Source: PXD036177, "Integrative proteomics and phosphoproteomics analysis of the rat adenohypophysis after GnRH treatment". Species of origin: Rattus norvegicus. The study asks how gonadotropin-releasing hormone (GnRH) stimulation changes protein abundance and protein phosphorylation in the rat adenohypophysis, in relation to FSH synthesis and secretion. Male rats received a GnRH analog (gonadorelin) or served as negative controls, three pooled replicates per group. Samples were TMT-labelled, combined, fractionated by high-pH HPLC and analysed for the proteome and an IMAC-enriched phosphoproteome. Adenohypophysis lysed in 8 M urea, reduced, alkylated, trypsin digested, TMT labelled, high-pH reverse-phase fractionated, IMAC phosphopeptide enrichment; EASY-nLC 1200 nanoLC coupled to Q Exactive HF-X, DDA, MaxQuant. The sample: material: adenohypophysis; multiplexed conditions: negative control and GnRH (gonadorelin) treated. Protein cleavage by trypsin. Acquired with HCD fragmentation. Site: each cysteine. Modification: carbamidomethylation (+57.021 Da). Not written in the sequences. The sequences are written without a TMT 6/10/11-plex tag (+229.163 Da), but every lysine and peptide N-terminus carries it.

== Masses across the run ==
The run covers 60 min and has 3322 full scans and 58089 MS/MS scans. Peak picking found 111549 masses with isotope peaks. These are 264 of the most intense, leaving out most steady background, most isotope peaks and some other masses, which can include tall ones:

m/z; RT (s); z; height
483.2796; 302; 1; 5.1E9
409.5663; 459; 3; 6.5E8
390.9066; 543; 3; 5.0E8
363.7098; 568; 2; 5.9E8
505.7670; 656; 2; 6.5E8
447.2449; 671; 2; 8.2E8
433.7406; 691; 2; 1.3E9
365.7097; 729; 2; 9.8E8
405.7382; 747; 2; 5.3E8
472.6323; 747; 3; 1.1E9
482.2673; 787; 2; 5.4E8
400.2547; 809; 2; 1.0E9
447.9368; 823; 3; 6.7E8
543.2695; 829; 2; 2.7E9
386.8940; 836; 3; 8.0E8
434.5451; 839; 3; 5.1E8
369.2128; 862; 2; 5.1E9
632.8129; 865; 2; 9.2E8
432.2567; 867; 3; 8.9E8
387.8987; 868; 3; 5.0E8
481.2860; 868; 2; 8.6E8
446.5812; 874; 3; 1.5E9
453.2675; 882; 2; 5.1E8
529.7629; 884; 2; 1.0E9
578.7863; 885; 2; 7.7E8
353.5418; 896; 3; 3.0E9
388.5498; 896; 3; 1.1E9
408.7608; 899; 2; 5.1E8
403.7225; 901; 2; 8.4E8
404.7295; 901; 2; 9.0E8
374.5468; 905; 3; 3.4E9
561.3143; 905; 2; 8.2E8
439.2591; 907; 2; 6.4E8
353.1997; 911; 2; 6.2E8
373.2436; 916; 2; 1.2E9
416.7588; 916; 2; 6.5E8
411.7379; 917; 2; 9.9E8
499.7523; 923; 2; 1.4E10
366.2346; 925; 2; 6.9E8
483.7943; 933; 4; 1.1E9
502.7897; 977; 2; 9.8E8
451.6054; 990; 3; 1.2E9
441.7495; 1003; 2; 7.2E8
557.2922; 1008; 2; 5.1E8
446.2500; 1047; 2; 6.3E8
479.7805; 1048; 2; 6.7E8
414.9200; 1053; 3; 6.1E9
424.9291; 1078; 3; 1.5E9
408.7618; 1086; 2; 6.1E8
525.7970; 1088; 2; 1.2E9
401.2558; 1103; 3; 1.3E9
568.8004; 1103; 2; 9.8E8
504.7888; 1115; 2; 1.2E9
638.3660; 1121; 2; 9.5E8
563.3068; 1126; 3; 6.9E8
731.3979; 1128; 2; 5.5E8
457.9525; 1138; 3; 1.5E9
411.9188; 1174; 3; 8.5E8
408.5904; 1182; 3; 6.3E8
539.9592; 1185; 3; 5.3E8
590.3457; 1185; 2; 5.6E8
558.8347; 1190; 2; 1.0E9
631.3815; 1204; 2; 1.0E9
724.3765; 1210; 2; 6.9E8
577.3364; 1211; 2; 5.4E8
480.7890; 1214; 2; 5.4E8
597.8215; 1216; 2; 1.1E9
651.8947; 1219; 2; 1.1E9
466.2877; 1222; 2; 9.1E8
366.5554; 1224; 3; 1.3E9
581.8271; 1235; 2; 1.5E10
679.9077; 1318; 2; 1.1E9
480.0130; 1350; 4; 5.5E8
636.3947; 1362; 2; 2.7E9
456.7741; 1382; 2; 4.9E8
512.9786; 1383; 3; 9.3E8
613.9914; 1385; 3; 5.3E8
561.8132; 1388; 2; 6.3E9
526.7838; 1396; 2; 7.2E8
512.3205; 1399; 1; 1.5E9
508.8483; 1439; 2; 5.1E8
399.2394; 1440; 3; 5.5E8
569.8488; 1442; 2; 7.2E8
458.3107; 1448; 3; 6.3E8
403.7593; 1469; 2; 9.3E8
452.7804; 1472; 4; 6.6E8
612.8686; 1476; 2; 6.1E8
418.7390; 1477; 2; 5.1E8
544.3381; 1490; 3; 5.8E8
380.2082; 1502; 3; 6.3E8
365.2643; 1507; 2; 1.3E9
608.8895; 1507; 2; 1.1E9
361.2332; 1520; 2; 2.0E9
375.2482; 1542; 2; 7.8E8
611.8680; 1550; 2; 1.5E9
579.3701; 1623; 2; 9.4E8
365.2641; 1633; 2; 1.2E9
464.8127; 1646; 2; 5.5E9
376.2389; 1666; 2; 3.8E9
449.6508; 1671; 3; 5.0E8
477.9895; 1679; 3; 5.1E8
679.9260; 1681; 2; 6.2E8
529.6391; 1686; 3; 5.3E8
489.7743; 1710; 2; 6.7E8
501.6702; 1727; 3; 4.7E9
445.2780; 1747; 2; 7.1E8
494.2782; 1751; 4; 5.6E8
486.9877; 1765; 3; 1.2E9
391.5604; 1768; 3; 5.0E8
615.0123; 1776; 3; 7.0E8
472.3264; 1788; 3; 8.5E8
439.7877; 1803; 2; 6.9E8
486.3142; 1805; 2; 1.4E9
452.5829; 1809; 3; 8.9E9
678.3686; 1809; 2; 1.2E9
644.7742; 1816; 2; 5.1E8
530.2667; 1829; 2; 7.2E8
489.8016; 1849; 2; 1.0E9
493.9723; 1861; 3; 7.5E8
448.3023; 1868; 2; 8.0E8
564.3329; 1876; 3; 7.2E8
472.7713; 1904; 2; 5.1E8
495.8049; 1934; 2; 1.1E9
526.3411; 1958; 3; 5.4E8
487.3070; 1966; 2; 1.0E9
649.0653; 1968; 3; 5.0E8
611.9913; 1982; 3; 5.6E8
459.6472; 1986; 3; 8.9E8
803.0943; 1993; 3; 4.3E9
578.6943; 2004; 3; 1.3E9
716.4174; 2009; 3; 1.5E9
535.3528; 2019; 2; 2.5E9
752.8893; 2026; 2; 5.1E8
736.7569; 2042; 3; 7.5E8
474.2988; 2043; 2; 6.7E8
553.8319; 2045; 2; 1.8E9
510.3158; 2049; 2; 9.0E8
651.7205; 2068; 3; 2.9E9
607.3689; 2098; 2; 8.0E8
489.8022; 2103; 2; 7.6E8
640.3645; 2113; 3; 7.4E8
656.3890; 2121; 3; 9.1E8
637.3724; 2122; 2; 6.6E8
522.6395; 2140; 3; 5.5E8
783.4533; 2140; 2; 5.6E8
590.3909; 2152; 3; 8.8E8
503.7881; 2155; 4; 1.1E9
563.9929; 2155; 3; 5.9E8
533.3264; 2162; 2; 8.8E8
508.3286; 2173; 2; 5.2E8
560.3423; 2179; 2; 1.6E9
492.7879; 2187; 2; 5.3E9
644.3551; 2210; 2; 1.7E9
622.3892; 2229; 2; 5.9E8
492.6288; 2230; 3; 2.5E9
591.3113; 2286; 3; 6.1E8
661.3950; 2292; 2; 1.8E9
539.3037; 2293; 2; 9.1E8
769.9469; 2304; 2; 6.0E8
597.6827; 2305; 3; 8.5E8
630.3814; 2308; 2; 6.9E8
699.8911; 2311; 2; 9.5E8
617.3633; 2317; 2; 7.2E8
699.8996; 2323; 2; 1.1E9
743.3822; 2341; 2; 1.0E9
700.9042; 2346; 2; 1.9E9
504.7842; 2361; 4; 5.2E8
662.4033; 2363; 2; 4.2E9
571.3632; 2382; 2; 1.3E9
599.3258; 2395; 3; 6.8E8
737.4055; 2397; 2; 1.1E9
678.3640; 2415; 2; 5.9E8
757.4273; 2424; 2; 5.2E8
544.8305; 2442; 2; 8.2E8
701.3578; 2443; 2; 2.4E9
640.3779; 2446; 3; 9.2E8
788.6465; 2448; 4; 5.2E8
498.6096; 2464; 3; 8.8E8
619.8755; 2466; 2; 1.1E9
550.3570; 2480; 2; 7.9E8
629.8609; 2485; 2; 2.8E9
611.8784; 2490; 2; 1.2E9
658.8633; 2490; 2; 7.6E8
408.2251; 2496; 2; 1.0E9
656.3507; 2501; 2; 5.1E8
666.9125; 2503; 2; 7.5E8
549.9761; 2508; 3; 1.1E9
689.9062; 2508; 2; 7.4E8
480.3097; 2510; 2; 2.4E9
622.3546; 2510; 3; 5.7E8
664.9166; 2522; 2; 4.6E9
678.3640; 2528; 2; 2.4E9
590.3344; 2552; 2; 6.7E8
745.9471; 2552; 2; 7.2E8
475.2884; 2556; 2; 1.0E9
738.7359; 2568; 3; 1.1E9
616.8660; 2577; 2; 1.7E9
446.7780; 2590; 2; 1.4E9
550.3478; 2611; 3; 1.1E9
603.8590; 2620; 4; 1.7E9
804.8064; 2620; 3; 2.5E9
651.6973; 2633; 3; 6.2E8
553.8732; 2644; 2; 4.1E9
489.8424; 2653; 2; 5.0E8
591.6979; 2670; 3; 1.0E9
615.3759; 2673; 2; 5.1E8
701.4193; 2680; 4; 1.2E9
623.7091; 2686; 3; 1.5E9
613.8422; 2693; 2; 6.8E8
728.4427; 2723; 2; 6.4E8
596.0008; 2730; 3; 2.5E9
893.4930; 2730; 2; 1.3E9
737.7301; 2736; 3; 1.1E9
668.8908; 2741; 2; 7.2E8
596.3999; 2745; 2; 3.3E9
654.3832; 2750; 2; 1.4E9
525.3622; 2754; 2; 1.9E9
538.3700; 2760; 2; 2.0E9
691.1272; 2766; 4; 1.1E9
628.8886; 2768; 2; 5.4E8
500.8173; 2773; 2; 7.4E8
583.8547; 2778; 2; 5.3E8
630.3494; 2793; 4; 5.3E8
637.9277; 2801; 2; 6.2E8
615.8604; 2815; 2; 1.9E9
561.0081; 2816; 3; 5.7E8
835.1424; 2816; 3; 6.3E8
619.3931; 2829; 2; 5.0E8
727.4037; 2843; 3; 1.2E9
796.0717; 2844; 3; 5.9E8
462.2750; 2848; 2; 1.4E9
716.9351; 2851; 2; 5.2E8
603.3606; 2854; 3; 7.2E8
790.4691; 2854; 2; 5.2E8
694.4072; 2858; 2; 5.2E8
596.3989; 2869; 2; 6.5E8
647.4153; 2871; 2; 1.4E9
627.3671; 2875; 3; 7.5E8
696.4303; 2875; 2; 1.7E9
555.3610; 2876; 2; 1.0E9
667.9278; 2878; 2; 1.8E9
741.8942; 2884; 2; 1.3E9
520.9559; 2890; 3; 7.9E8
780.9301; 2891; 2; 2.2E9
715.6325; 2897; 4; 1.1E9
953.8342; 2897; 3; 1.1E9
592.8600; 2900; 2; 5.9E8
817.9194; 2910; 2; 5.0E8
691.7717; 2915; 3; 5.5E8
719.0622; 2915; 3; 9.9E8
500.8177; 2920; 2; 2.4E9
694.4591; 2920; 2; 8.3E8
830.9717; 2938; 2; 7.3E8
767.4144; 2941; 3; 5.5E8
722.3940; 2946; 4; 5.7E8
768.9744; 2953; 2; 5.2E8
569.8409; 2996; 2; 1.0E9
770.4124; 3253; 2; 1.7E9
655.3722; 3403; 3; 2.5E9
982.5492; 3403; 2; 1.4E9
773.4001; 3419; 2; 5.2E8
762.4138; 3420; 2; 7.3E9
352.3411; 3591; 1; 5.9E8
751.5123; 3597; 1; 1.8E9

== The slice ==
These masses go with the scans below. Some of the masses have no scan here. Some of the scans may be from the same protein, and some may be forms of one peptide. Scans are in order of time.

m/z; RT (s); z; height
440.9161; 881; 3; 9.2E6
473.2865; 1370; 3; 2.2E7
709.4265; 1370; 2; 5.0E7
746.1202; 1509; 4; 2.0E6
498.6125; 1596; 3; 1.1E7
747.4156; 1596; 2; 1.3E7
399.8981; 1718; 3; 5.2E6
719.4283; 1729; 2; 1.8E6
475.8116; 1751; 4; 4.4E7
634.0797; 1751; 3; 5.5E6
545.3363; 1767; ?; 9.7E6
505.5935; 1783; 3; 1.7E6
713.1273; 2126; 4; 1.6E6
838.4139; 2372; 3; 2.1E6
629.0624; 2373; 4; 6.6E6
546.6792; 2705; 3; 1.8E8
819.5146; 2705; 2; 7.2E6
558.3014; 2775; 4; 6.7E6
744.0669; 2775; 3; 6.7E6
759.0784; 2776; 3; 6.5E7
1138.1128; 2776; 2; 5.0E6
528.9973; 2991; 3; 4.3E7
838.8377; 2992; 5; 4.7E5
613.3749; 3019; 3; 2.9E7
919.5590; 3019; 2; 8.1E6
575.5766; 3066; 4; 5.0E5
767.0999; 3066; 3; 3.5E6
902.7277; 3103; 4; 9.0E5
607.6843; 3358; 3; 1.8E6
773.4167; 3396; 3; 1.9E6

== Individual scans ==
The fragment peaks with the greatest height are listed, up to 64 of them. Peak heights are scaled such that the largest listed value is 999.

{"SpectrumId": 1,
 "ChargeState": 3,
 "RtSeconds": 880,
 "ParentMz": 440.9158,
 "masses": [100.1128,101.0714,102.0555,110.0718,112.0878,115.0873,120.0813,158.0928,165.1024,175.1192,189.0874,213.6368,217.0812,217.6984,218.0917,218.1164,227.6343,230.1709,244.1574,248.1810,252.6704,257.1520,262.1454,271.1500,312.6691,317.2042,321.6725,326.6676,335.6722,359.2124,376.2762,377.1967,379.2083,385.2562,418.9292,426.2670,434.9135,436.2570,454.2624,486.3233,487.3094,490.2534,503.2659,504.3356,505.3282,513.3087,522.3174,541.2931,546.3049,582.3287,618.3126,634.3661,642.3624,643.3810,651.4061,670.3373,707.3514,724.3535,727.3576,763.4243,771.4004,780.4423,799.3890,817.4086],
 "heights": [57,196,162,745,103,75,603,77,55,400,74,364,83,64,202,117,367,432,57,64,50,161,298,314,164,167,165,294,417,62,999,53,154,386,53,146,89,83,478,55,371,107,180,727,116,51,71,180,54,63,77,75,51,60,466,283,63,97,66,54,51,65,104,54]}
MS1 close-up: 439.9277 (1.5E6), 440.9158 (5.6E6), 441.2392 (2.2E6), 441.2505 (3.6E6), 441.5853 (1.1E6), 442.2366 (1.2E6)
Leading candidate: SHSEFQK [99%]
Explained peaks: 376.2762: y1 | 504.3356: y2 | 252.6704: y2^2+ | 651.4061: y3 | 780.4423: y4 | 317.2042: b1 | 454.2624: b2 | 227.6343: b2^2+ | 541.2931: b3 | 271.1500: b3^2+ | 670.3373: b4 | 335.6722: b4^2+ | 817.4086: b5 | 486.3233: y2-H2O | 487.3094: y2-NH3 | 244.1574: y2-NH3^2+ | 763.4243: y4-NH3 | 436.2570: b2-H2O | 262.1454: b3-H2O^2+ | 326.6676: b4-H2O^2+ | 799.3890: b5-H2O | 426.2670: a2 | 434.9135: p-H2O^3+ | 189.0874: internal SE-CO | 217.0812: internal SE | 101.0714: imm Q | 102.0555: imm E | 110.0718: imm H | 120.0813: imm F | 230.1709: intact tag

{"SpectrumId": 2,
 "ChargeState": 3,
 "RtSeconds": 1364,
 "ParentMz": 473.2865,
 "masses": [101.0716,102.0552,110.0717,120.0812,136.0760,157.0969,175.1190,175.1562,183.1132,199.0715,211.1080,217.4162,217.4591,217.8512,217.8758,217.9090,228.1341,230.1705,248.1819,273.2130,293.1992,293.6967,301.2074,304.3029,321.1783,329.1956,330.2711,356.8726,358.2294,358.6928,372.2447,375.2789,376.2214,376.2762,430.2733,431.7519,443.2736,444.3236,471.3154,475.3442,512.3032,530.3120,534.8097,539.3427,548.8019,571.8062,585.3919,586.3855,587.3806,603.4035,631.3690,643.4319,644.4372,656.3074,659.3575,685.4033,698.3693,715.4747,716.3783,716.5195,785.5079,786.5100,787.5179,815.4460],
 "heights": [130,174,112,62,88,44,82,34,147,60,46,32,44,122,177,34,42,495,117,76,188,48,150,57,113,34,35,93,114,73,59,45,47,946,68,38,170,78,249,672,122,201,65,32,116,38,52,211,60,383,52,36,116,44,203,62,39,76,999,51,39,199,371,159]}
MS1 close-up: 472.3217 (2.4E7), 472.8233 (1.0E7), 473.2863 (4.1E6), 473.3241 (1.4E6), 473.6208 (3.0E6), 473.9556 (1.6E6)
Leading candidate: AAASEGVQVK [99%]
Explained peaks: 376.2762: y1 | 475.3442: y2 | 603.4035: y3 | 301.2074: b1 | 372.2447: b2 | 530.3120: b4 | 659.3575: b5 | 716.3783: b6 | 815.4460: b7 | 585.3919: y3-H2O | 512.3032: b4-H2O | 698.3693: b6-H2O | 273.2130: a1 | 157.0969: internal GV | 228.1341: internal VQ | 101.0716: imm Q | 102.0552: imm E | 230.1705: intact tag

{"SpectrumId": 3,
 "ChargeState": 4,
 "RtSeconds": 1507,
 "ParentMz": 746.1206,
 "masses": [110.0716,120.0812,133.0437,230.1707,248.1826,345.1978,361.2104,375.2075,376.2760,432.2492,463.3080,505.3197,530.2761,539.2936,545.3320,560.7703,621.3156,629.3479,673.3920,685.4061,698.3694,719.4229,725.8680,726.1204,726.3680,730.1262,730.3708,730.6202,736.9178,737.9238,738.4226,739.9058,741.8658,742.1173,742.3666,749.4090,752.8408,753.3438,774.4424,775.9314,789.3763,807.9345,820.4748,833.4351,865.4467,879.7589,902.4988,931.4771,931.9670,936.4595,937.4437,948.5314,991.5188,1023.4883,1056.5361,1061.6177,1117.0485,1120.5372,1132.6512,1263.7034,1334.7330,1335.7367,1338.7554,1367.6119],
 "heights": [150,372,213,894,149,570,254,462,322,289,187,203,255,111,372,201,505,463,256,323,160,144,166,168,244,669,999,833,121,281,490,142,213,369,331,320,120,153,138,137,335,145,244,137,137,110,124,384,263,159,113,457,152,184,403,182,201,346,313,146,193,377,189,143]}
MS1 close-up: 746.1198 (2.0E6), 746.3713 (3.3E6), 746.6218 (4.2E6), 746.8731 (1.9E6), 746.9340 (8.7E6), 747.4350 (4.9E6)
Leading candidate: N(deam)GQVCFSTQDHKPCNPM(ox)EK [85%]; else N(deam)GQVCFSTQDHKPCNP(ox)MEK [10%]
Positional isomers that this scan does not fully resolve.
Explained peaks for the first candidate: 376.2760: y1 | 505.3197: y2 | 749.4090: y4 | 375.2075: y4^2+ | 1120.5372: y7 | 560.7703: y7^2+ | 807.9345: y9^2+ | 865.4467: y10^2+ | 879.7589: y18^3+ | 345.1978: b1 | 530.2761: b3 | 629.3479: b4 | 789.3763: b5 | 936.4595: b6 | 1023.4883: b7 | 1367.6119: b10 | 752.8408: b11^2+ | 931.4771: b12^2+ | 621.3156: b12^3+ | 1117.0485: b15^2+ | 685.4061: y4-CH4SO | 1056.5361: y7-CH4SO | 775.9314: y9-CH4SO^2+ | 730.1262: p-CH4SO^4+ | 741.8658: p-NH3^4+ | 110.0716: imm H | 120.0812: imm F | 133.0437: imm C(cam) | 230.1707: intact tag | 730.3708: p-CH4SO^4+ iso1 | 730.6202: p-CH4SO^4+ iso2 | 742.1173: p-NH3^4+ iso1 | 742.3666: p-NH3^4+ iso2 | 753.3438: b11^2+ iso1

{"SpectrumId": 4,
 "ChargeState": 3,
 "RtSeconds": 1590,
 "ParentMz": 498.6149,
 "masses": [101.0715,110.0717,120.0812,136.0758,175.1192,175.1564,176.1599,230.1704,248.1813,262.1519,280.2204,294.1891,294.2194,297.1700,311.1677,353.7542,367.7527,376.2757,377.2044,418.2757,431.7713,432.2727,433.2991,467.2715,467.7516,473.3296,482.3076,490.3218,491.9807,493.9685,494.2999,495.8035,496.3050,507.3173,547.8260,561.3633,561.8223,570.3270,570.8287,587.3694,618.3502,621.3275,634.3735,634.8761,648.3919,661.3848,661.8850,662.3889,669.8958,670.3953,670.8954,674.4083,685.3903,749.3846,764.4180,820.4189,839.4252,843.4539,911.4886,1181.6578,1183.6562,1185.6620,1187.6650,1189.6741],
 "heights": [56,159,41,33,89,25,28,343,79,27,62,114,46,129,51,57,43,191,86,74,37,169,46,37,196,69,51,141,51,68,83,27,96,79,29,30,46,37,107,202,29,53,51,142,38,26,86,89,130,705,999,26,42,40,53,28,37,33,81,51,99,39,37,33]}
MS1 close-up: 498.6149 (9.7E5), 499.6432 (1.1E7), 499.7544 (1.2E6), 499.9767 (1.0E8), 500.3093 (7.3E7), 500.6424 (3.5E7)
Leading candidate: M(ox)PFQASPGGK [99%]
Explained peaks: 376.2757: y1 | 433.2991: y2 | 490.3218: y3 | 587.3694: y4 | 294.1891: y4^2+ | 674.4083: y5 | 377.2044: b1 | 621.3275: b3 | 749.3846: b4 | 820.4189: b5 | 685.3903: b4-CH4SO | 843.4539: b6-CH4SO | 101.0715: imm Q | 120.0812: imm F | 230.1704: intact tag

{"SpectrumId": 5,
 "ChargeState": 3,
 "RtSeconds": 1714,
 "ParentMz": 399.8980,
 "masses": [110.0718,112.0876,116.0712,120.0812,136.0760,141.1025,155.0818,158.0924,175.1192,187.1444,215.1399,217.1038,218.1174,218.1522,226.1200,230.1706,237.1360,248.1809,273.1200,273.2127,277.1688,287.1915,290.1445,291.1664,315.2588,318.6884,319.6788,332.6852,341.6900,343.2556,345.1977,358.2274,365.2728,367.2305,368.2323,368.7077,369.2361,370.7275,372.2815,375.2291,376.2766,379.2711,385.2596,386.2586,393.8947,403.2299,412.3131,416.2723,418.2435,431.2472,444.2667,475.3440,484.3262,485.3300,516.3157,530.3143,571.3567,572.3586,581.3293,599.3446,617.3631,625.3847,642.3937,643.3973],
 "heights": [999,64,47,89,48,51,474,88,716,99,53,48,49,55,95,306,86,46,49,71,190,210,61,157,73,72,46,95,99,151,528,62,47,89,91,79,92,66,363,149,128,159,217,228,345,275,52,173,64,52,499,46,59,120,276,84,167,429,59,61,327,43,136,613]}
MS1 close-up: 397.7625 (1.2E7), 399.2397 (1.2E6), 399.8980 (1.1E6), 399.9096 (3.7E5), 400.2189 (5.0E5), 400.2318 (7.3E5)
Leading candidate: DVHTLLDR [99%]
Explained peaks: 175.1192: y1 | 290.1445: y2 | 403.2299: y3 | 516.3157: y4 | 617.3631: y5 | 345.1977: b1 | 444.2667: b2 | 581.3293: b3 | 291.1664: b3^2+ | 341.6900: b4^2+ | 158.0924: y1-NH3 | 273.1200: y2-NH3 | 368.7077: y6-H2O^2+ | 418.2435: y7-H2O^2+ | 332.6852: b4-H2O^2+ | 416.2723: a2 | 393.8947: p-H2O^3+ | 599.3446: p^2+ | 187.1444: internal TL-CO | 215.1399: internal TL | 237.1360: internal VH | 110.0718: imm H | 112.0876: imm R-NH3 | 230.1706: intact tag

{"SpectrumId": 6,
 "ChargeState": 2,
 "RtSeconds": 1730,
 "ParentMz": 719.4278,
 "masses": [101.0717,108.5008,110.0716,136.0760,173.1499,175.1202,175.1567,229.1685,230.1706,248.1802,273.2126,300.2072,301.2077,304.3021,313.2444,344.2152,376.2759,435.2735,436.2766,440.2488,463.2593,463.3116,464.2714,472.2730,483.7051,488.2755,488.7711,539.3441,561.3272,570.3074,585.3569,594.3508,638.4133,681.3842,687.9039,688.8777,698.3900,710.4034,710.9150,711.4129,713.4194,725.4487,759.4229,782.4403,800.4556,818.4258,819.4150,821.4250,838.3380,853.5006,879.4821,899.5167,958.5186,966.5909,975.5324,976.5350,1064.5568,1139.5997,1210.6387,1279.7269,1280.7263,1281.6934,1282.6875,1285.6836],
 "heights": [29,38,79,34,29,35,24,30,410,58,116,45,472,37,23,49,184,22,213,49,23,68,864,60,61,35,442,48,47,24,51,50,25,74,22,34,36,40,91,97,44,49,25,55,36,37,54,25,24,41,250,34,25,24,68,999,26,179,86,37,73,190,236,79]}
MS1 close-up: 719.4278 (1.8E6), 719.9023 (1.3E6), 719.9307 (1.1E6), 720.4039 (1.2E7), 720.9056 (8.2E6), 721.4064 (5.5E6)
Leading candidate: NQLQSVYK [90%]
Explained peaks: 376.2759: y1 | 539.3441: y2 | 638.4133: y3 | 725.4487: y4 | 853.5006: y5 | 966.5909: y6 | 344.2152: b1 | 472.2730: b2 | 585.3569: b3 | 713.4194: b4 | 800.4556: b5 | 899.5167: b6 | 782.4403: b5-H2O | 710.9150: p-NH3^2+ | 101.0717: imm Q | 136.0760: imm Y | 230.1706: intact tag | 711.4129: p-NH3^2+ iso1
Looks chimeric with: AYPPTSMSK [z=2] - 463.3116: y2 | 464.2714: b2 | 561.3272: b3 | 594.3508: y3 | 681.3842: y4 | 879.4821: y6 | 976.5350: y7 | 1139.5997: y8

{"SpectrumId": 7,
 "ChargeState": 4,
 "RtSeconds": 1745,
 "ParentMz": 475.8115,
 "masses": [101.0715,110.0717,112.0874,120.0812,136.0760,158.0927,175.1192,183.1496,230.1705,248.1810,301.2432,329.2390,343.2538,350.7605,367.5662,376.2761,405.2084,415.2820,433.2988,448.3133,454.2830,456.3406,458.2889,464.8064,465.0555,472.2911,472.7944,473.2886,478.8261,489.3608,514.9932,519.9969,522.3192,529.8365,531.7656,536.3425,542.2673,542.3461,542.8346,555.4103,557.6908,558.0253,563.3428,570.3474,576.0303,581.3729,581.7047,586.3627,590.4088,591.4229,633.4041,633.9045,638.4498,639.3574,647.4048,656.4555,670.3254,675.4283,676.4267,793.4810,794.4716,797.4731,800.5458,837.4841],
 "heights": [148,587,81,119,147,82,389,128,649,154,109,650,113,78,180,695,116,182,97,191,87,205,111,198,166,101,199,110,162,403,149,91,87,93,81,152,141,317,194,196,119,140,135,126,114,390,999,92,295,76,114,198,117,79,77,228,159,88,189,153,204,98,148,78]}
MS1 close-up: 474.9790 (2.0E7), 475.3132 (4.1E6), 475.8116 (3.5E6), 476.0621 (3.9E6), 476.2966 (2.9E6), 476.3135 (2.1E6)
Leading candidate: IKEDRPITIK [99%]
Explained peaks: 376.2761: y1 | 489.3608: y2 | 590.4088: y3 | 800.5458: y5 | 478.8261: y6^2+ | 536.3425: y7^2+ | 519.9969: y9^3+ | 343.2538: b1 | 350.7605: b2^2+ | 415.2820: b3^2+ | 472.7944: b4^2+ | 367.5662: b5^3+ | 647.4048: b7-NH3^2+ | 112.0874: imm R-NH3 | 230.1705: intact tag

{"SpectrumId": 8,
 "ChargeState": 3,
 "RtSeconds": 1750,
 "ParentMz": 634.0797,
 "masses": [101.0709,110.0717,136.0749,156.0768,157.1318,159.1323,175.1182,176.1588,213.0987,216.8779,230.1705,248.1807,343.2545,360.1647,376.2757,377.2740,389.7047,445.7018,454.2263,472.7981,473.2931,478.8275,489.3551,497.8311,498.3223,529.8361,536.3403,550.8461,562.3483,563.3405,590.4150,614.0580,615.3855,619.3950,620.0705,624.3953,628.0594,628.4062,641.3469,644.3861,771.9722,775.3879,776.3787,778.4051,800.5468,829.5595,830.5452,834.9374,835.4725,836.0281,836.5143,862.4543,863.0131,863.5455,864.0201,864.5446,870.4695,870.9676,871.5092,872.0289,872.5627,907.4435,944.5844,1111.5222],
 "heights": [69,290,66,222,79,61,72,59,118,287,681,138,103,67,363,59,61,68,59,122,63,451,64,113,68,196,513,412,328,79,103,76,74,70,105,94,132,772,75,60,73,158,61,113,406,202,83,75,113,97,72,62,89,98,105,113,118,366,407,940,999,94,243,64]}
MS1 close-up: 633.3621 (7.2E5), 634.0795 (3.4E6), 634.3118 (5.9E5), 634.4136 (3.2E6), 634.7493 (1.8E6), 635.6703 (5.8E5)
Same neutral mass as scan 7, in a different charge state and at about the same time. Recurring here: that scan's b1, b4^2+, y1, y2, y3, y5, y6^2+ and y7^2+.
Leading candidate: IKEDRPITIK [99%]
Explained peaks: 376.2757: y1 | 489.3551: y2 | 590.4150: y3 | 800.5468: y5 | 478.8275: y6^2+ | 536.3403: y7^2+ | 343.2545: b1 | 829.5595: b3 | 944.5844: b4 | 472.7981: b4^2+ | 550.8461: b5^2+ | 628.4062: p-NH3^3+ | 230.1705: intact tag

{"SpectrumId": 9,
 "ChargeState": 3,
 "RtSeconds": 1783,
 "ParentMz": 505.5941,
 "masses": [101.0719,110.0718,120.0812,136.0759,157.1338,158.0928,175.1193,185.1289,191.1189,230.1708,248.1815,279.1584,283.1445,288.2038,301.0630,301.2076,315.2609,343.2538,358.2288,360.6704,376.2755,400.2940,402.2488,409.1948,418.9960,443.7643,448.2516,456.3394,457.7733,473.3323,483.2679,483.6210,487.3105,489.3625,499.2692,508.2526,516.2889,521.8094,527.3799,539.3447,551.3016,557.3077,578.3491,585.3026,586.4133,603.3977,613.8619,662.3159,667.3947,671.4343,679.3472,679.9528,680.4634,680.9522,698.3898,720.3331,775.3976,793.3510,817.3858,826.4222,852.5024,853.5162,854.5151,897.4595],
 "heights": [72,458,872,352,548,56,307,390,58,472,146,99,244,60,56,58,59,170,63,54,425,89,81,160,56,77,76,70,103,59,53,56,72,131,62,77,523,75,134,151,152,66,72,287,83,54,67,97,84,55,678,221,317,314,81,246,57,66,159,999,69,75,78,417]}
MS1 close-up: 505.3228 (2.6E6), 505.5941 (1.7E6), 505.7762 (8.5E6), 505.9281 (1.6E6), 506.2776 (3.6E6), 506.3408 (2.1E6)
Leading candidate: MSHLPPDFEGR [99%]
Explained peaks: 175.1193: y1 | 508.2526: y4 | 720.3331: y6 | 360.6704: y6^2+ | 817.3858: y7 | 409.1948: y7^2+ | 585.3026: b3 | 698.3898: b4 | 158.0928: y1-NH3 | 557.3077: a3 | 110.0718: imm H | 120.0812: imm F | 230.1708: intact tag

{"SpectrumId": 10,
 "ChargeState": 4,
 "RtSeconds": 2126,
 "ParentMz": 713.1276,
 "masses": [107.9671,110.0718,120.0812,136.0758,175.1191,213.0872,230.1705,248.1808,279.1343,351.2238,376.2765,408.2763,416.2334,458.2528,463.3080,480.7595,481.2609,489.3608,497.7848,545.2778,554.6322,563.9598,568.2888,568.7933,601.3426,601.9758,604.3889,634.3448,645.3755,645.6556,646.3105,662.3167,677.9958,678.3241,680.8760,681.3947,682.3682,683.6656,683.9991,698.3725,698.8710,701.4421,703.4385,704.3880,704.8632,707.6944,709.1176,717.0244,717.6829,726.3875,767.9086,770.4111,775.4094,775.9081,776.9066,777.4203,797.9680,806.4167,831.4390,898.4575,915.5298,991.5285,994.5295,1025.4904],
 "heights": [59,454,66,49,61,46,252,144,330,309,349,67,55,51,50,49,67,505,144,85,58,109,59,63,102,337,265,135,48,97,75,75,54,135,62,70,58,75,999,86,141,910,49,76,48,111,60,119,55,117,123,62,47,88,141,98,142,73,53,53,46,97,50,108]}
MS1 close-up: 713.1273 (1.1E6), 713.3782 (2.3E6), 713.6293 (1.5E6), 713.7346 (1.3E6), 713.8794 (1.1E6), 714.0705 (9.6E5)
Leading candidate: KYEDICPSTHNMDVPN(deam)IK [99%]
Explained peaks: 376.2765: y1 | 489.3608: y2 | 604.3889: y3 | 701.4421: y4 | 351.2238: y4^2+ | 915.5298: y6 | 497.7848: b4^2+ | 634.3448: b6^2+ | 726.3875: b8^2+ | 776.9066: b9^2+ | 563.9598: b10^3+ | 601.9758: b11^3+ | 645.6556: b12^3+ | 1025.4904: b13^2+ | 683.9991: b13^3+ | 717.0244: b14^3+ | 767.9086: b9-H2O^2+ | 213.0872: internal PN(deam) | 110.0718: imm H | 136.0758: imm Y | 230.1705: intact tag

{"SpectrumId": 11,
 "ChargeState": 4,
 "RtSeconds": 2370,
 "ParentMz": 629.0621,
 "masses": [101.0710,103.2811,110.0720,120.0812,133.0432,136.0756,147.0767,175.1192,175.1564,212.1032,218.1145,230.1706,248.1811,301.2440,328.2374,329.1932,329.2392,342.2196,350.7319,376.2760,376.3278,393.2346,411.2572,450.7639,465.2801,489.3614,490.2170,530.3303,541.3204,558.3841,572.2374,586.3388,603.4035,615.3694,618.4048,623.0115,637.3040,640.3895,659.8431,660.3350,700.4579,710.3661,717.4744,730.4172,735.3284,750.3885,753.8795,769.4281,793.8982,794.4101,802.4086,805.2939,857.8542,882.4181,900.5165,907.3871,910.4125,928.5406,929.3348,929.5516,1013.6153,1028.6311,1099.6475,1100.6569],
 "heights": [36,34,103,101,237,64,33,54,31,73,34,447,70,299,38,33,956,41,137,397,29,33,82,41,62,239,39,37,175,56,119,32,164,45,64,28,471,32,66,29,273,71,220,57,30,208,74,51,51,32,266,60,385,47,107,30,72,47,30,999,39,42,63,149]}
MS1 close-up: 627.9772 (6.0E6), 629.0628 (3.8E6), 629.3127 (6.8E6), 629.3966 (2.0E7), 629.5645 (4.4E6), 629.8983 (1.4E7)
Leading candidate: YEDICPSTHNMDVPNIK plus a sodium ion in place of a proton (+21.982 Da), site not determined [90%]
Explained peaks: 376.2760: y1 | 489.3614: y2 | 603.4035: y3 | 700.4579: y4 | 350.7319: y4^2+ | 659.8431: y9^2+ | 710.3661: y10^2+ | 753.8795: y11^2+ | 802.4086: y12^2+ | 882.4181: y13^2+ | 393.2346: b1 | 637.3040: b3 | 750.3885: b4 | 910.4125: b5 | 857.8542: b12^2+ | 907.3871: b13^2+ | 342.2196: y4-NH3^2+ | 793.8982: y12-NH3^2+ | 110.0720: imm H | 133.0432: imm C(cam) | 136.0756: imm Y | 230.1706: intact tag

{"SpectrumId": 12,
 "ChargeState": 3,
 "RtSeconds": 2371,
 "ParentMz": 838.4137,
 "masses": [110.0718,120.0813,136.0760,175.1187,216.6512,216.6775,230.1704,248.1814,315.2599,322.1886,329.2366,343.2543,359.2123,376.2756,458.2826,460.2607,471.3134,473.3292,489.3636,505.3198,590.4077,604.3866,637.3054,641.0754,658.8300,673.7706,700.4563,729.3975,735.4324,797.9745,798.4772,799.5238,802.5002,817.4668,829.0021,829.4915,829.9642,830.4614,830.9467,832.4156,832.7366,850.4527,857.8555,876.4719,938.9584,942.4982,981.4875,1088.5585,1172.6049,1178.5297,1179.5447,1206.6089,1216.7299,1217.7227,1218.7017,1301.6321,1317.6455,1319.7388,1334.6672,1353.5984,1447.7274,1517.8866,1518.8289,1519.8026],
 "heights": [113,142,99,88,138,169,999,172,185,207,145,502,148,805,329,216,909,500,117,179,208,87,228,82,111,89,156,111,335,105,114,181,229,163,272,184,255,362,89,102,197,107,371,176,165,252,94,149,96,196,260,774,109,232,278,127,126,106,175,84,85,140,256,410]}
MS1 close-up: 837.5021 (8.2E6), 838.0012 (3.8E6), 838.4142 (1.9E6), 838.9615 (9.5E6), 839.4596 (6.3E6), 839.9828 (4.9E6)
Leading candidate: YEDICPSTHNMDVPNIK with a sodium ion in place of a proton (+21.982 Da) (unlocalised) [40%]
Explained peaks: 376.2756: y1 | 489.3636: y2 | 700.4563: y4 | 799.5238: y5 | 938.9584: y14^2+ | 637.3054: b3 | 857.8555: b12^2+ | 460.2607: y6-NH3^2+ | 832.4156: p-H2O^3+ | 832.7366: p-NH3^3+ | 110.0718: imm H | 136.0760: imm Y | 230.1704: intact tag

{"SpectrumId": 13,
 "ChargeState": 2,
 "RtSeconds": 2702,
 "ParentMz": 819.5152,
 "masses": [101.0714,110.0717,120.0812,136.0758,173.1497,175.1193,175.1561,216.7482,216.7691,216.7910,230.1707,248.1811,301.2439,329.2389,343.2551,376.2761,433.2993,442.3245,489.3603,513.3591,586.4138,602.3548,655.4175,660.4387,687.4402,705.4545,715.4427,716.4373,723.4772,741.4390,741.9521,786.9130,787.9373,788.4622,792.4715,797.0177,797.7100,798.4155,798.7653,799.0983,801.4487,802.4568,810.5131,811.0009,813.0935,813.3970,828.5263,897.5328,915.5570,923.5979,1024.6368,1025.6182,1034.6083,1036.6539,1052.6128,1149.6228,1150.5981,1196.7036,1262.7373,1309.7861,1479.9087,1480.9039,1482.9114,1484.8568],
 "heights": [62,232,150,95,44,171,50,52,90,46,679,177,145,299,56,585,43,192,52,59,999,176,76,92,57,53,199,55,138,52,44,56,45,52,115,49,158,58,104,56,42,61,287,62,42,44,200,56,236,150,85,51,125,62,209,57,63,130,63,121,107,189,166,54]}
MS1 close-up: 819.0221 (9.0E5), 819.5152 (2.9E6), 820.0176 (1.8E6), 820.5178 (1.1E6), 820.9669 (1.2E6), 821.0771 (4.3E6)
Leading candidate: VICILSHPIK [99%]
Explained peaks: 376.2761: y1 | 489.3603: y2 | 586.4138: y3 | 723.4772: y4 | 810.5131: y5 | 923.5979: y6 | 1196.7036: y8 | 1309.7861: y9 | 329.2389: b1 | 442.3245: b2 | 602.3548: b3 | 715.4427: b4 | 828.5263: b5 | 915.5570: b6 | 1052.6128: b7 | 1262.7373: b9 | 897.5328: b6-H2O | 1034.6083: b7-H2O | 301.2439: a1 | 687.4402: a4 | 811.0009: p-NH3^2+ | 110.0717: imm H | 230.1707: intact tag

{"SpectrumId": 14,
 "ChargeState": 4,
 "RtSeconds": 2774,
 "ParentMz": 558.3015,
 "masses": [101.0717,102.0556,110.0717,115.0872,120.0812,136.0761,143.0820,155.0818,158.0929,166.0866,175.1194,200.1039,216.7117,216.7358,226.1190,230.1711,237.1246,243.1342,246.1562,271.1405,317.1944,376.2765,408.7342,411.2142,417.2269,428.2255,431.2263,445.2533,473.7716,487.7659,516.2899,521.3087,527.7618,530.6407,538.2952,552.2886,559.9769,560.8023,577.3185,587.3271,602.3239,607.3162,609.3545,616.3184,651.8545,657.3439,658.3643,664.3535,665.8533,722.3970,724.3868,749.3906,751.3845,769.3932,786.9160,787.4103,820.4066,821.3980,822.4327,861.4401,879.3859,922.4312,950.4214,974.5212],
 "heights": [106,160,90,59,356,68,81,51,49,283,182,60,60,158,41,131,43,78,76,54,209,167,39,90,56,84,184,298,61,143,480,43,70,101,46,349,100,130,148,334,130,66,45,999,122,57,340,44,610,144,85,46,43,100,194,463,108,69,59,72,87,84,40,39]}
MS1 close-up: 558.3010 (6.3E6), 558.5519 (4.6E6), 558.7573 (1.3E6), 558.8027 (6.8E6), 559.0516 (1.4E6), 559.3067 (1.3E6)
Leading candidate: LHEDHLEQVLEAAAQAAR [99%]
Explained peaks: 175.1194: y1 | 246.1562: y2 | 317.1944: y3 | 445.2533: y4 | 516.2899: y5 | 587.3271: y6 | 658.3643: y7 | 787.4103: y8 | 609.3545: b3 | 724.3868: b4 | 861.4401: b5 | 431.2263: b5^2+ | 974.5212: b6 | 487.7659: b6^2+ | 552.2886: b7^2+ | 616.3184: b8^2+ | 411.2142: b8^3+ | 665.8533: b9^2+ | 722.3970: b10^2+ | 786.9160: b11^2+ | 822.4327: b12^2+ | 158.0929: y1-NH3 | 428.2255: y4-NH3 | 769.3932: y8-H2O | 607.3162: b8-H2O^2+ | 657.3439: b9-NH3^2+ | 115.0872: internal AA-CO | 143.0820: internal AA | 200.1039: internal AQ | 243.1342: internal LE | 271.1405: internal AAQ | 101.0717: imm Q | 102.0556: imm E | 110.0717: imm H | 230.1711: intact tag

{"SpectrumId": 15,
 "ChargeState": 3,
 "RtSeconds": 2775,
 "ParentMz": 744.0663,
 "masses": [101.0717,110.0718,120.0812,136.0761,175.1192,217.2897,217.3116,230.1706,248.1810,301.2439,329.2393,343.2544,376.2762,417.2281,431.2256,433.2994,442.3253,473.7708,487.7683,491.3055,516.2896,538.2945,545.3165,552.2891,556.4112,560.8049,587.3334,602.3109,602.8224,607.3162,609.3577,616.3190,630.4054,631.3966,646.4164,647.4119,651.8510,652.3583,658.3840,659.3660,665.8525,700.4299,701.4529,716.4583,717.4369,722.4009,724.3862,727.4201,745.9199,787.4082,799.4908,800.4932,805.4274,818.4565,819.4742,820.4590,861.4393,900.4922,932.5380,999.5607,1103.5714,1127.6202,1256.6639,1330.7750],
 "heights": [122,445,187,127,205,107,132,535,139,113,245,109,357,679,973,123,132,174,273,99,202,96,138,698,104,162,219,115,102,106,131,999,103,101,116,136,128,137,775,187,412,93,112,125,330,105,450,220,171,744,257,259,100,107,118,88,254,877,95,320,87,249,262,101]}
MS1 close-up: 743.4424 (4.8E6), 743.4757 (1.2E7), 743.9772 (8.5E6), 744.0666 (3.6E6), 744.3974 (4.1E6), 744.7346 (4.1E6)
The same neutral mass as scan 14, at another charge and at about the same time. Recurring here: scan 14's b7^2+, b8^2+, b9^2+, b10^2+, y1, y5, y6 and y8.
Leading candidate: LHEDHLEQVLEAAAQAAR [99%]
Explained peaks: 175.1192: y1 | 516.2896: y5 | 587.3334: y6 | 787.4082: y8 | 900.4922: y9 | 999.5607: y10 | 1127.6202: y11 | 1256.6639: y12 | 343.2544: b1 | 609.3577: b3 | 724.3862: b4 | 861.4393: b5 | 431.2256: b5^2+ | 487.7683: b6^2+ | 1103.5714: b7 | 552.2891: b7^2+ | 616.3190: b8^2+ | 665.8525: b9^2+ | 722.4009: b10^2+ | 607.3162: b8-H2O^2+ | 101.0717: imm Q | 110.0718: imm H | 230.1706: intact tag

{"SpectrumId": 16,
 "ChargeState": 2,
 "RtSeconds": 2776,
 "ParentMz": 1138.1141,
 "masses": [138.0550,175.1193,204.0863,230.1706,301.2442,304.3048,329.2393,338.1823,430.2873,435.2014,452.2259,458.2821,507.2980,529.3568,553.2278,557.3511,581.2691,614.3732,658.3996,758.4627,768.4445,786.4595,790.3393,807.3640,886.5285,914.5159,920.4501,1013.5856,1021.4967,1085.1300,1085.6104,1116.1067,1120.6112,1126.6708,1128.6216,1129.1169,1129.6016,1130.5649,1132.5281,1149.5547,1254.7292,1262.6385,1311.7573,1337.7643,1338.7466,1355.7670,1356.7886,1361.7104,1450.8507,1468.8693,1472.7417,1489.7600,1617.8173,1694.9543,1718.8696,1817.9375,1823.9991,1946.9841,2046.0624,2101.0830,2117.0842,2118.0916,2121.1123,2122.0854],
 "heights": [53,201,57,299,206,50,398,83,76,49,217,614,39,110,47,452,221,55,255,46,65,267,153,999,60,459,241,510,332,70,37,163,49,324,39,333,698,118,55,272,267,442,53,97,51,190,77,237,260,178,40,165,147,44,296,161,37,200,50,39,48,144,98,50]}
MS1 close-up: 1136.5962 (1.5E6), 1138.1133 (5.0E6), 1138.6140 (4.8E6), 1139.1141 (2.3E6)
Leading candidate: VEVTQQVLQTLPEENYR [99%]
Explained peaks: 175.1193: y1 | 338.1823: y2 | 452.2259: y3 | 581.2691: y4 | 807.3640: y6 | 920.4501: y7 | 1021.4967: y8 | 1149.5547: y9 | 1262.6385: y10 | 1361.7104: y11 | 1489.7600: y12 | 1617.8173: y13 | 1718.8696: y14 | 1817.9375: y15 | 1946.9841: y16 | 329.2393: b1 | 458.2821: b2 | 557.3511: b3 | 658.3996: b4 | 786.4595: b5 | 914.5159: b6 | 1013.5856: b7 | 1126.6708: b8 | 1254.7292: b9 | 1355.7670: b10 | 1468.8693: b11 | 1694.9543: b13 | 1823.9991: b14 | 435.2014: y3-NH3 | 790.3393: y6-NH3 | 1132.5281: y9-NH3 | 1472.7417: y12-NH3 | 768.4445: b5-H2O | 1337.7643: b10-H2O | 1338.7466: b10-NH3 | 1450.8507: b11-H2O | 301.2442: a1 | 430.2873: a2 | 529.3568: a3 | 758.4627: a5 | 1129.1169: p-H2O^2+ | 1129.6016: p-NH3^2+ | 230.1706: intact tag

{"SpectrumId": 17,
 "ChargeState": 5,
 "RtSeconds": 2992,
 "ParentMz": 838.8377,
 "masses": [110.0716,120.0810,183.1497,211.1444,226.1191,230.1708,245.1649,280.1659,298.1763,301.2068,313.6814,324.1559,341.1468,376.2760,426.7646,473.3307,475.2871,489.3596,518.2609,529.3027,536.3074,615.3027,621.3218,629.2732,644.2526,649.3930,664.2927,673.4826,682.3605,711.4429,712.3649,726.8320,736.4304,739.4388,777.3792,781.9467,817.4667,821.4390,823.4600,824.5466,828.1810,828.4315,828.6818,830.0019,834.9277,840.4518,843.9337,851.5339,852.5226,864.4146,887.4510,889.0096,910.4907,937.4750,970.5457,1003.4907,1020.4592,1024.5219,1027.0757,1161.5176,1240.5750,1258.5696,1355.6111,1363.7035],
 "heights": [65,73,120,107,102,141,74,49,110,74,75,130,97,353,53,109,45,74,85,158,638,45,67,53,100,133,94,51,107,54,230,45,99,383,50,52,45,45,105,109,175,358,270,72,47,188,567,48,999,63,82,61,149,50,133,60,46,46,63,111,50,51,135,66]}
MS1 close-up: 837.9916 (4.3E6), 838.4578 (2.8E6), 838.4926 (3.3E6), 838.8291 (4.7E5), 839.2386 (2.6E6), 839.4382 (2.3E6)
Leading candidate: APMPLLPPPPPPEPQSSEDPISPPEPQDLSSSICK [90%]
Explained peaks: 376.2760: y1 | 536.3074: y2 | 649.3930: y3 | 736.4304: y4 | 823.4600: y5 | 910.4907: y6 | 1363.7035: y10 | 682.3605: y10^2+ | 843.9337: y13^2+ | 887.4510: y14^2+ | 301.2068: b1 | 529.3027: b3 | 739.4388: b5 | 852.5226: b6 | 834.9277: y13-H2O^2+ | 711.4429: a5 | 183.1497: internal PL-CO | 211.1444: internal PL | 226.1191: internal PQ | 280.1659: internal PIS-H2O | 298.1763: internal PIS | 324.1559: internal PPE | 341.1468: internal PQD | 518.2609: internal PPPPE | 621.3218: internal PISPPE | 644.2526: internal PQSSED | 664.2927: internal PPEPQD | 230.1708: intact tag

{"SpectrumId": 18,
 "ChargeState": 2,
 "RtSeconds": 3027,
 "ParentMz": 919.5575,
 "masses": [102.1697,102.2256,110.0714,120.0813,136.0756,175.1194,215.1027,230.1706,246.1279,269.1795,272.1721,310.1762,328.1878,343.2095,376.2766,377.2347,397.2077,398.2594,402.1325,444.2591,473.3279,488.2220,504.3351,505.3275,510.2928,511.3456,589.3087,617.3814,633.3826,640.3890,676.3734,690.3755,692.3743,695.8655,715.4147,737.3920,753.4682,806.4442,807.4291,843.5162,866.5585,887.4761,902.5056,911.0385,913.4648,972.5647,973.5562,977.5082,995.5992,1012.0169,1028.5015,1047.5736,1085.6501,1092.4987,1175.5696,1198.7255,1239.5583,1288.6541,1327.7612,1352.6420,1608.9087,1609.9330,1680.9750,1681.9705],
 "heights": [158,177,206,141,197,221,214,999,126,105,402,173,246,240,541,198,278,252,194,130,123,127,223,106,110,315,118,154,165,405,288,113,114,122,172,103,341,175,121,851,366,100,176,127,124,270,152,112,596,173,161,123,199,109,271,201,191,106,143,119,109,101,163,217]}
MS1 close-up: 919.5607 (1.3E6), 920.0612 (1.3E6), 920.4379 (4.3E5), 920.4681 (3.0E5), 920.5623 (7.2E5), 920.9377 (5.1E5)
Leading candidate: PALELLEPIEQK [99%]
Explained peaks: 376.2766: y1 | 504.3351: y2 | 633.3826: y3 | 843.5162: y5 | 972.5647: y6 | 1085.6501: y7 | 1198.7255: y8 | 1327.7612: y9 | 398.2594: b2 | 511.3456: b3 | 640.3890: b4 | 753.4682: b5 | 866.5585: b6 | 995.5992: b7 | 911.0385: p-NH3^2+ | 230.1706: intact tag

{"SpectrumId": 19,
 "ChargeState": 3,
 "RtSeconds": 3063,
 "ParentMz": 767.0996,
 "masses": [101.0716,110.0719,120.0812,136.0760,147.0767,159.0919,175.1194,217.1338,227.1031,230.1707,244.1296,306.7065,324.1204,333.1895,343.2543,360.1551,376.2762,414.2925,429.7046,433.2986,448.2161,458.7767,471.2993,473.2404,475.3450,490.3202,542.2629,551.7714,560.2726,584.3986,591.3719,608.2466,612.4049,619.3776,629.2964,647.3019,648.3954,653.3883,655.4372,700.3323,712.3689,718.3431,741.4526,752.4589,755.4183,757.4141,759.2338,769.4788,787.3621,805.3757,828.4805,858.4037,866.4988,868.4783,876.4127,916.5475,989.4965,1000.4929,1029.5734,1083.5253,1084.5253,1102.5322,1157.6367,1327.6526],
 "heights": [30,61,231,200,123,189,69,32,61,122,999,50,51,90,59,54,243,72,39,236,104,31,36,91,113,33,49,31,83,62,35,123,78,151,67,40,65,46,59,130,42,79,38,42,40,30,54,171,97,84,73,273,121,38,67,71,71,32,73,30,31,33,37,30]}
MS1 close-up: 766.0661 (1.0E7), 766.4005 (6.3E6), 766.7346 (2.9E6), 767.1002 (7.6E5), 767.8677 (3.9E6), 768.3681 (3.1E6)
Leading candidate: IFYVNYLSELSEHVK [99%]
Explained peaks: 376.2762: y1 | 475.3450: y2 | 612.4049: y3 | 306.7065: y3^2+ | 741.4526: y4 | 828.4805: y5 | 1157.6367: y8 | 343.2543: b1 | 490.3202: b2 | 653.3883: b3 | 752.4589: b4 | 866.4988: b5 | 1029.5734: b6 | 110.0719: imm H | 120.0812: imm F | 136.0760: imm Y | 230.1707: intact tag

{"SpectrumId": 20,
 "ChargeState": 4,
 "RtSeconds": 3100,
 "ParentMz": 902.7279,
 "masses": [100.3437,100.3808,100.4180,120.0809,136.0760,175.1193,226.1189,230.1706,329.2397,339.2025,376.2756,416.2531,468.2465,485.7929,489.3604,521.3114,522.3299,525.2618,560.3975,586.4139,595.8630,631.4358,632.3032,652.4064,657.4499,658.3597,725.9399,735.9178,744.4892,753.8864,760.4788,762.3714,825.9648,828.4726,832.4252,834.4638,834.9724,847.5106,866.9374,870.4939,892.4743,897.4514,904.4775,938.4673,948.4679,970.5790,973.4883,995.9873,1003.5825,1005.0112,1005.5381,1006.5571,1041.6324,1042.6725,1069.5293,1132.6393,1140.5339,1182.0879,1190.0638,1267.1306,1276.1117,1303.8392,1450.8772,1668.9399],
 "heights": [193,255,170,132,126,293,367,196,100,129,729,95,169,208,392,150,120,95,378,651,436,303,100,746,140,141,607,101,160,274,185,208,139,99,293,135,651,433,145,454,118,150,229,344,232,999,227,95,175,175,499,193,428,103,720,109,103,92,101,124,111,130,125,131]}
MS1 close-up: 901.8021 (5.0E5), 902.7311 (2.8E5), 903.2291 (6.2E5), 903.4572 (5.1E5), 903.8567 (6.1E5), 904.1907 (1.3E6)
Leading candidate: DIAEPHIPCLMPEYLEPQIEGVSEAALK [99%]
Explained peaks: 376.2756: y1 | 489.3604: y2 | 560.3975: y3 | 631.4358: y4 | 760.4788: y5 | 847.5106: y6 | 1132.6393: y9 | 735.9178: y12^2+ | 658.3597: b4 | 892.4743: b6 | 753.8864: b11^2+ | 866.9374: b13^2+ | 948.4679: b14^2+ | 1005.0112: b15^2+ | 1069.5293: b16^2+ | 1182.0879: b18^2+ | 339.2025: internal PQI | 468.2465: internal LEPQ | 136.0760: imm Y | 230.1706: intact tag

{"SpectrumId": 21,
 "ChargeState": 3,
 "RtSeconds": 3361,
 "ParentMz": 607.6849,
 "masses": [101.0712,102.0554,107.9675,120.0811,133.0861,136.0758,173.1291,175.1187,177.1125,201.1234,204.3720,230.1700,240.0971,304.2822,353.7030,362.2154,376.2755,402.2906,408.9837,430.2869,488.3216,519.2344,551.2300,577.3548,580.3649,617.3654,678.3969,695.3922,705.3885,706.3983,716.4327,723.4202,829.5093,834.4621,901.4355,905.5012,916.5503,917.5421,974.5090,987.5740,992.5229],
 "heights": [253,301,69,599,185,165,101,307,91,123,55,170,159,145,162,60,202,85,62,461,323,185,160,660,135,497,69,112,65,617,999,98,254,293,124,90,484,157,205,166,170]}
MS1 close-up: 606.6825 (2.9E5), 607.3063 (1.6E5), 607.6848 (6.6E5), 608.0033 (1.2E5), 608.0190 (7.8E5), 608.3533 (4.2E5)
Leading candidate: SIFEQASIVESLLR [99%]
Explained peaks: 175.1187: y1 | 488.3216: y4 | 617.3654: y5 | 716.4327: y6 | 829.5093: y7 | 916.5503: y8 | 987.5740: y9 | 430.2869: b2 | 577.3548: b3 | 706.3983: b4 | 834.4621: b5 | 905.5012: b6 | 992.5229: b7 | 974.5090: b7-H2O | 402.2906: a2 | 173.1291: internal SI-CO | 201.1234: internal SI | 101.0712: imm Q | 102.0554: imm E | 120.0811: imm F | 230.1700: intact tag

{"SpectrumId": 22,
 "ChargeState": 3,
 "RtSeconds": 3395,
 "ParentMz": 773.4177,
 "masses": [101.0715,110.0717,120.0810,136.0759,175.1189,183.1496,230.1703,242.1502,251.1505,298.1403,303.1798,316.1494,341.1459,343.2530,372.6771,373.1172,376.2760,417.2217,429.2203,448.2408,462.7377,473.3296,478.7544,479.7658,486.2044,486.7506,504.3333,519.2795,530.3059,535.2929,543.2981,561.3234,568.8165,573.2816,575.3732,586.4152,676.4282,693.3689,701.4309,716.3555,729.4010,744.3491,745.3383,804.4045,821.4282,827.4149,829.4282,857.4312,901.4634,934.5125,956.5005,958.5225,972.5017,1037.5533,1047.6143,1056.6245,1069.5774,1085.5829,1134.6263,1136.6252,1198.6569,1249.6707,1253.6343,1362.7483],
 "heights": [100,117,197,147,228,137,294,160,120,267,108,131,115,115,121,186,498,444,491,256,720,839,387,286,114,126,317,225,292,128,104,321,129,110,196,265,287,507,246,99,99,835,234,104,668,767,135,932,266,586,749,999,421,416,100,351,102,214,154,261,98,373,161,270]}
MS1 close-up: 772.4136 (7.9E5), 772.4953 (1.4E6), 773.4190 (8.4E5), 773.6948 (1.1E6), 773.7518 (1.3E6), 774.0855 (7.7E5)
Leading candidate: NNDGNLVIDSLLQYINQR [99%]
Explained peaks: 175.1189: y1 | 303.1798: y2 | 417.2217: y3 | 530.3059: y4 | 693.3689: y5 | 821.4282: y6 | 934.5125: y7 | 1134.6263: y9 | 1249.6707: y10 | 1362.7483: y11 | 573.2816: b3 | 744.3491: b5 | 857.4312: b6 | 956.5005: b7 | 1069.5774: b8 | 804.4045: y6-NH3 | 1253.6343: b10-H2O | 716.3555: a5 | 298.1403: internal IDS-H2O | 316.1494: internal IDS | 101.0715: imm Q | 136.0759: imm Y | 230.1703: intact tag

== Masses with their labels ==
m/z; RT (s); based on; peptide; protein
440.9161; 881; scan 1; SHSEFQK; Orc3
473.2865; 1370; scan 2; AAASEGVQVK; Mecp2
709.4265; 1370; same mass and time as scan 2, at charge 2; AAASEGVQVK; Mecp2
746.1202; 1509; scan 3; N(deam)GQVCFSTQDHKPCNPM(ox)EK (site uncertain); Ppm1b
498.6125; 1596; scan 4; M(ox)PFQASPGGK; Mecp2
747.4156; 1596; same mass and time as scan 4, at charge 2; M(ox)PFQASPGGK; Mecp2
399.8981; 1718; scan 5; DVHTLLDR; Exosc4
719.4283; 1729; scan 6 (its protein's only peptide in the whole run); NQLQSVYK; Pcgf1 (rests on one peptide)
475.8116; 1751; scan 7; IKEDRPITIK; Vps28
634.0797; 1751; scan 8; IKEDRPITIK; Vps28
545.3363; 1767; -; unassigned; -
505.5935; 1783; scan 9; MSHLPPDFEGR; Vps28
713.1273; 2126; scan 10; KYEDICPSTHNMDVPN(deam)IK; Eif5a
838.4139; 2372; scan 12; YEDICPSTHNMDVPNIK with a sodium ion in place of a proton (+21.982 Da); the site is not settled (only a guess); Eif5a, if the peptide is right
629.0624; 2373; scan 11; YEDICPSTHNMDVPNIK, carrying a sodium ion in place of a proton (+21.982 Da) at an undetermined site; Eif5a
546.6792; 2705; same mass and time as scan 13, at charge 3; VICILSHPIK; Gdi2
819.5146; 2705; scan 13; VICILSHPIK; Gdi2
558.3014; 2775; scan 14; LHEDHLEQVLEAAAQAAR; Exosc4
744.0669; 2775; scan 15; LHEDHLEQVLEAAAQAAR; Exosc4
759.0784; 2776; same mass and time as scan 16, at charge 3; VEVTQQVLQTLPEENYR; Arhgap1
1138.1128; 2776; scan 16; VEVTQQVLQTLPEENYR; Arhgap1
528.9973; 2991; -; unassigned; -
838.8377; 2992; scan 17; APMPLLPPPPPPEPQSSEDPISPPEPQDLSSSICK; Mecp2
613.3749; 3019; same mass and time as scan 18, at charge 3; PALELLEPIEQK; Gdi2
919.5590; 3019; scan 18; PALELLEPIEQK; Gdi2
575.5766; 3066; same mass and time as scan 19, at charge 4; IFYVNYLSELSEHVK; Arhgap1
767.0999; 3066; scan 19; IFYVNYLSELSEHVK; Arhgap1
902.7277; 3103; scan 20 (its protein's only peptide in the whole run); DIAEPHIPCLMPEYLEPQIEGVSEAALK; Ptcd3 (rests on one peptide)
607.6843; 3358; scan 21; SIFEQASIVESLLR; Mest
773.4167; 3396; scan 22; NNDGNLVIDSLLQYINQR; Mest

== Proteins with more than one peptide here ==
- Scans 2, 4 and 17: 3 peptides of Methyl-CpG-binding protein 2 (Mecp2, Q00566). These scans cover residues 201-210, 224-233 and 378-412 of its 492 residues.
- Scans 5, 14 and 15: 2 peptides of Exosome complex component RRP41 (Exosc4, D4A4Y0). These scans cover residues 205-230 of its 245 residues.
- Scans 7, 8 and 9: 2 peptides of Vacuolar protein sorting-associated protein 28 homolog (Vps28, B5DEN9). These scans cover residues 117-126 and 174-184 of its 228 residues.
- Scans 10 and 11: 2 peptides of Eukaryotic translation initiation factor 5A-1 (Eif5a, Q3T1J1). These scans cover residues 68-85 of its 154 residues. Scan 12 may belong here too.
- Scans 13 and 18: 2 peptides of Rab GDP dissociation inhibitor beta (Gdi2, P50399). These scans cover residues 300-309 and 368-379 of its 445 residues.
- Scans 16 and 19: 2 peptides of Rho GTPase activating protein 1 (Arhgap1, A0A0G2JYR5). These scans cover residues 282-296 and 446-462 of its 535 residues.
- Scans 21 and 22: 2 peptides of Mesoderm-specific transcript homolog protein (Mest, Q6P5P5). These scans cover residues 119-132 and 241-258 of its 335 residues.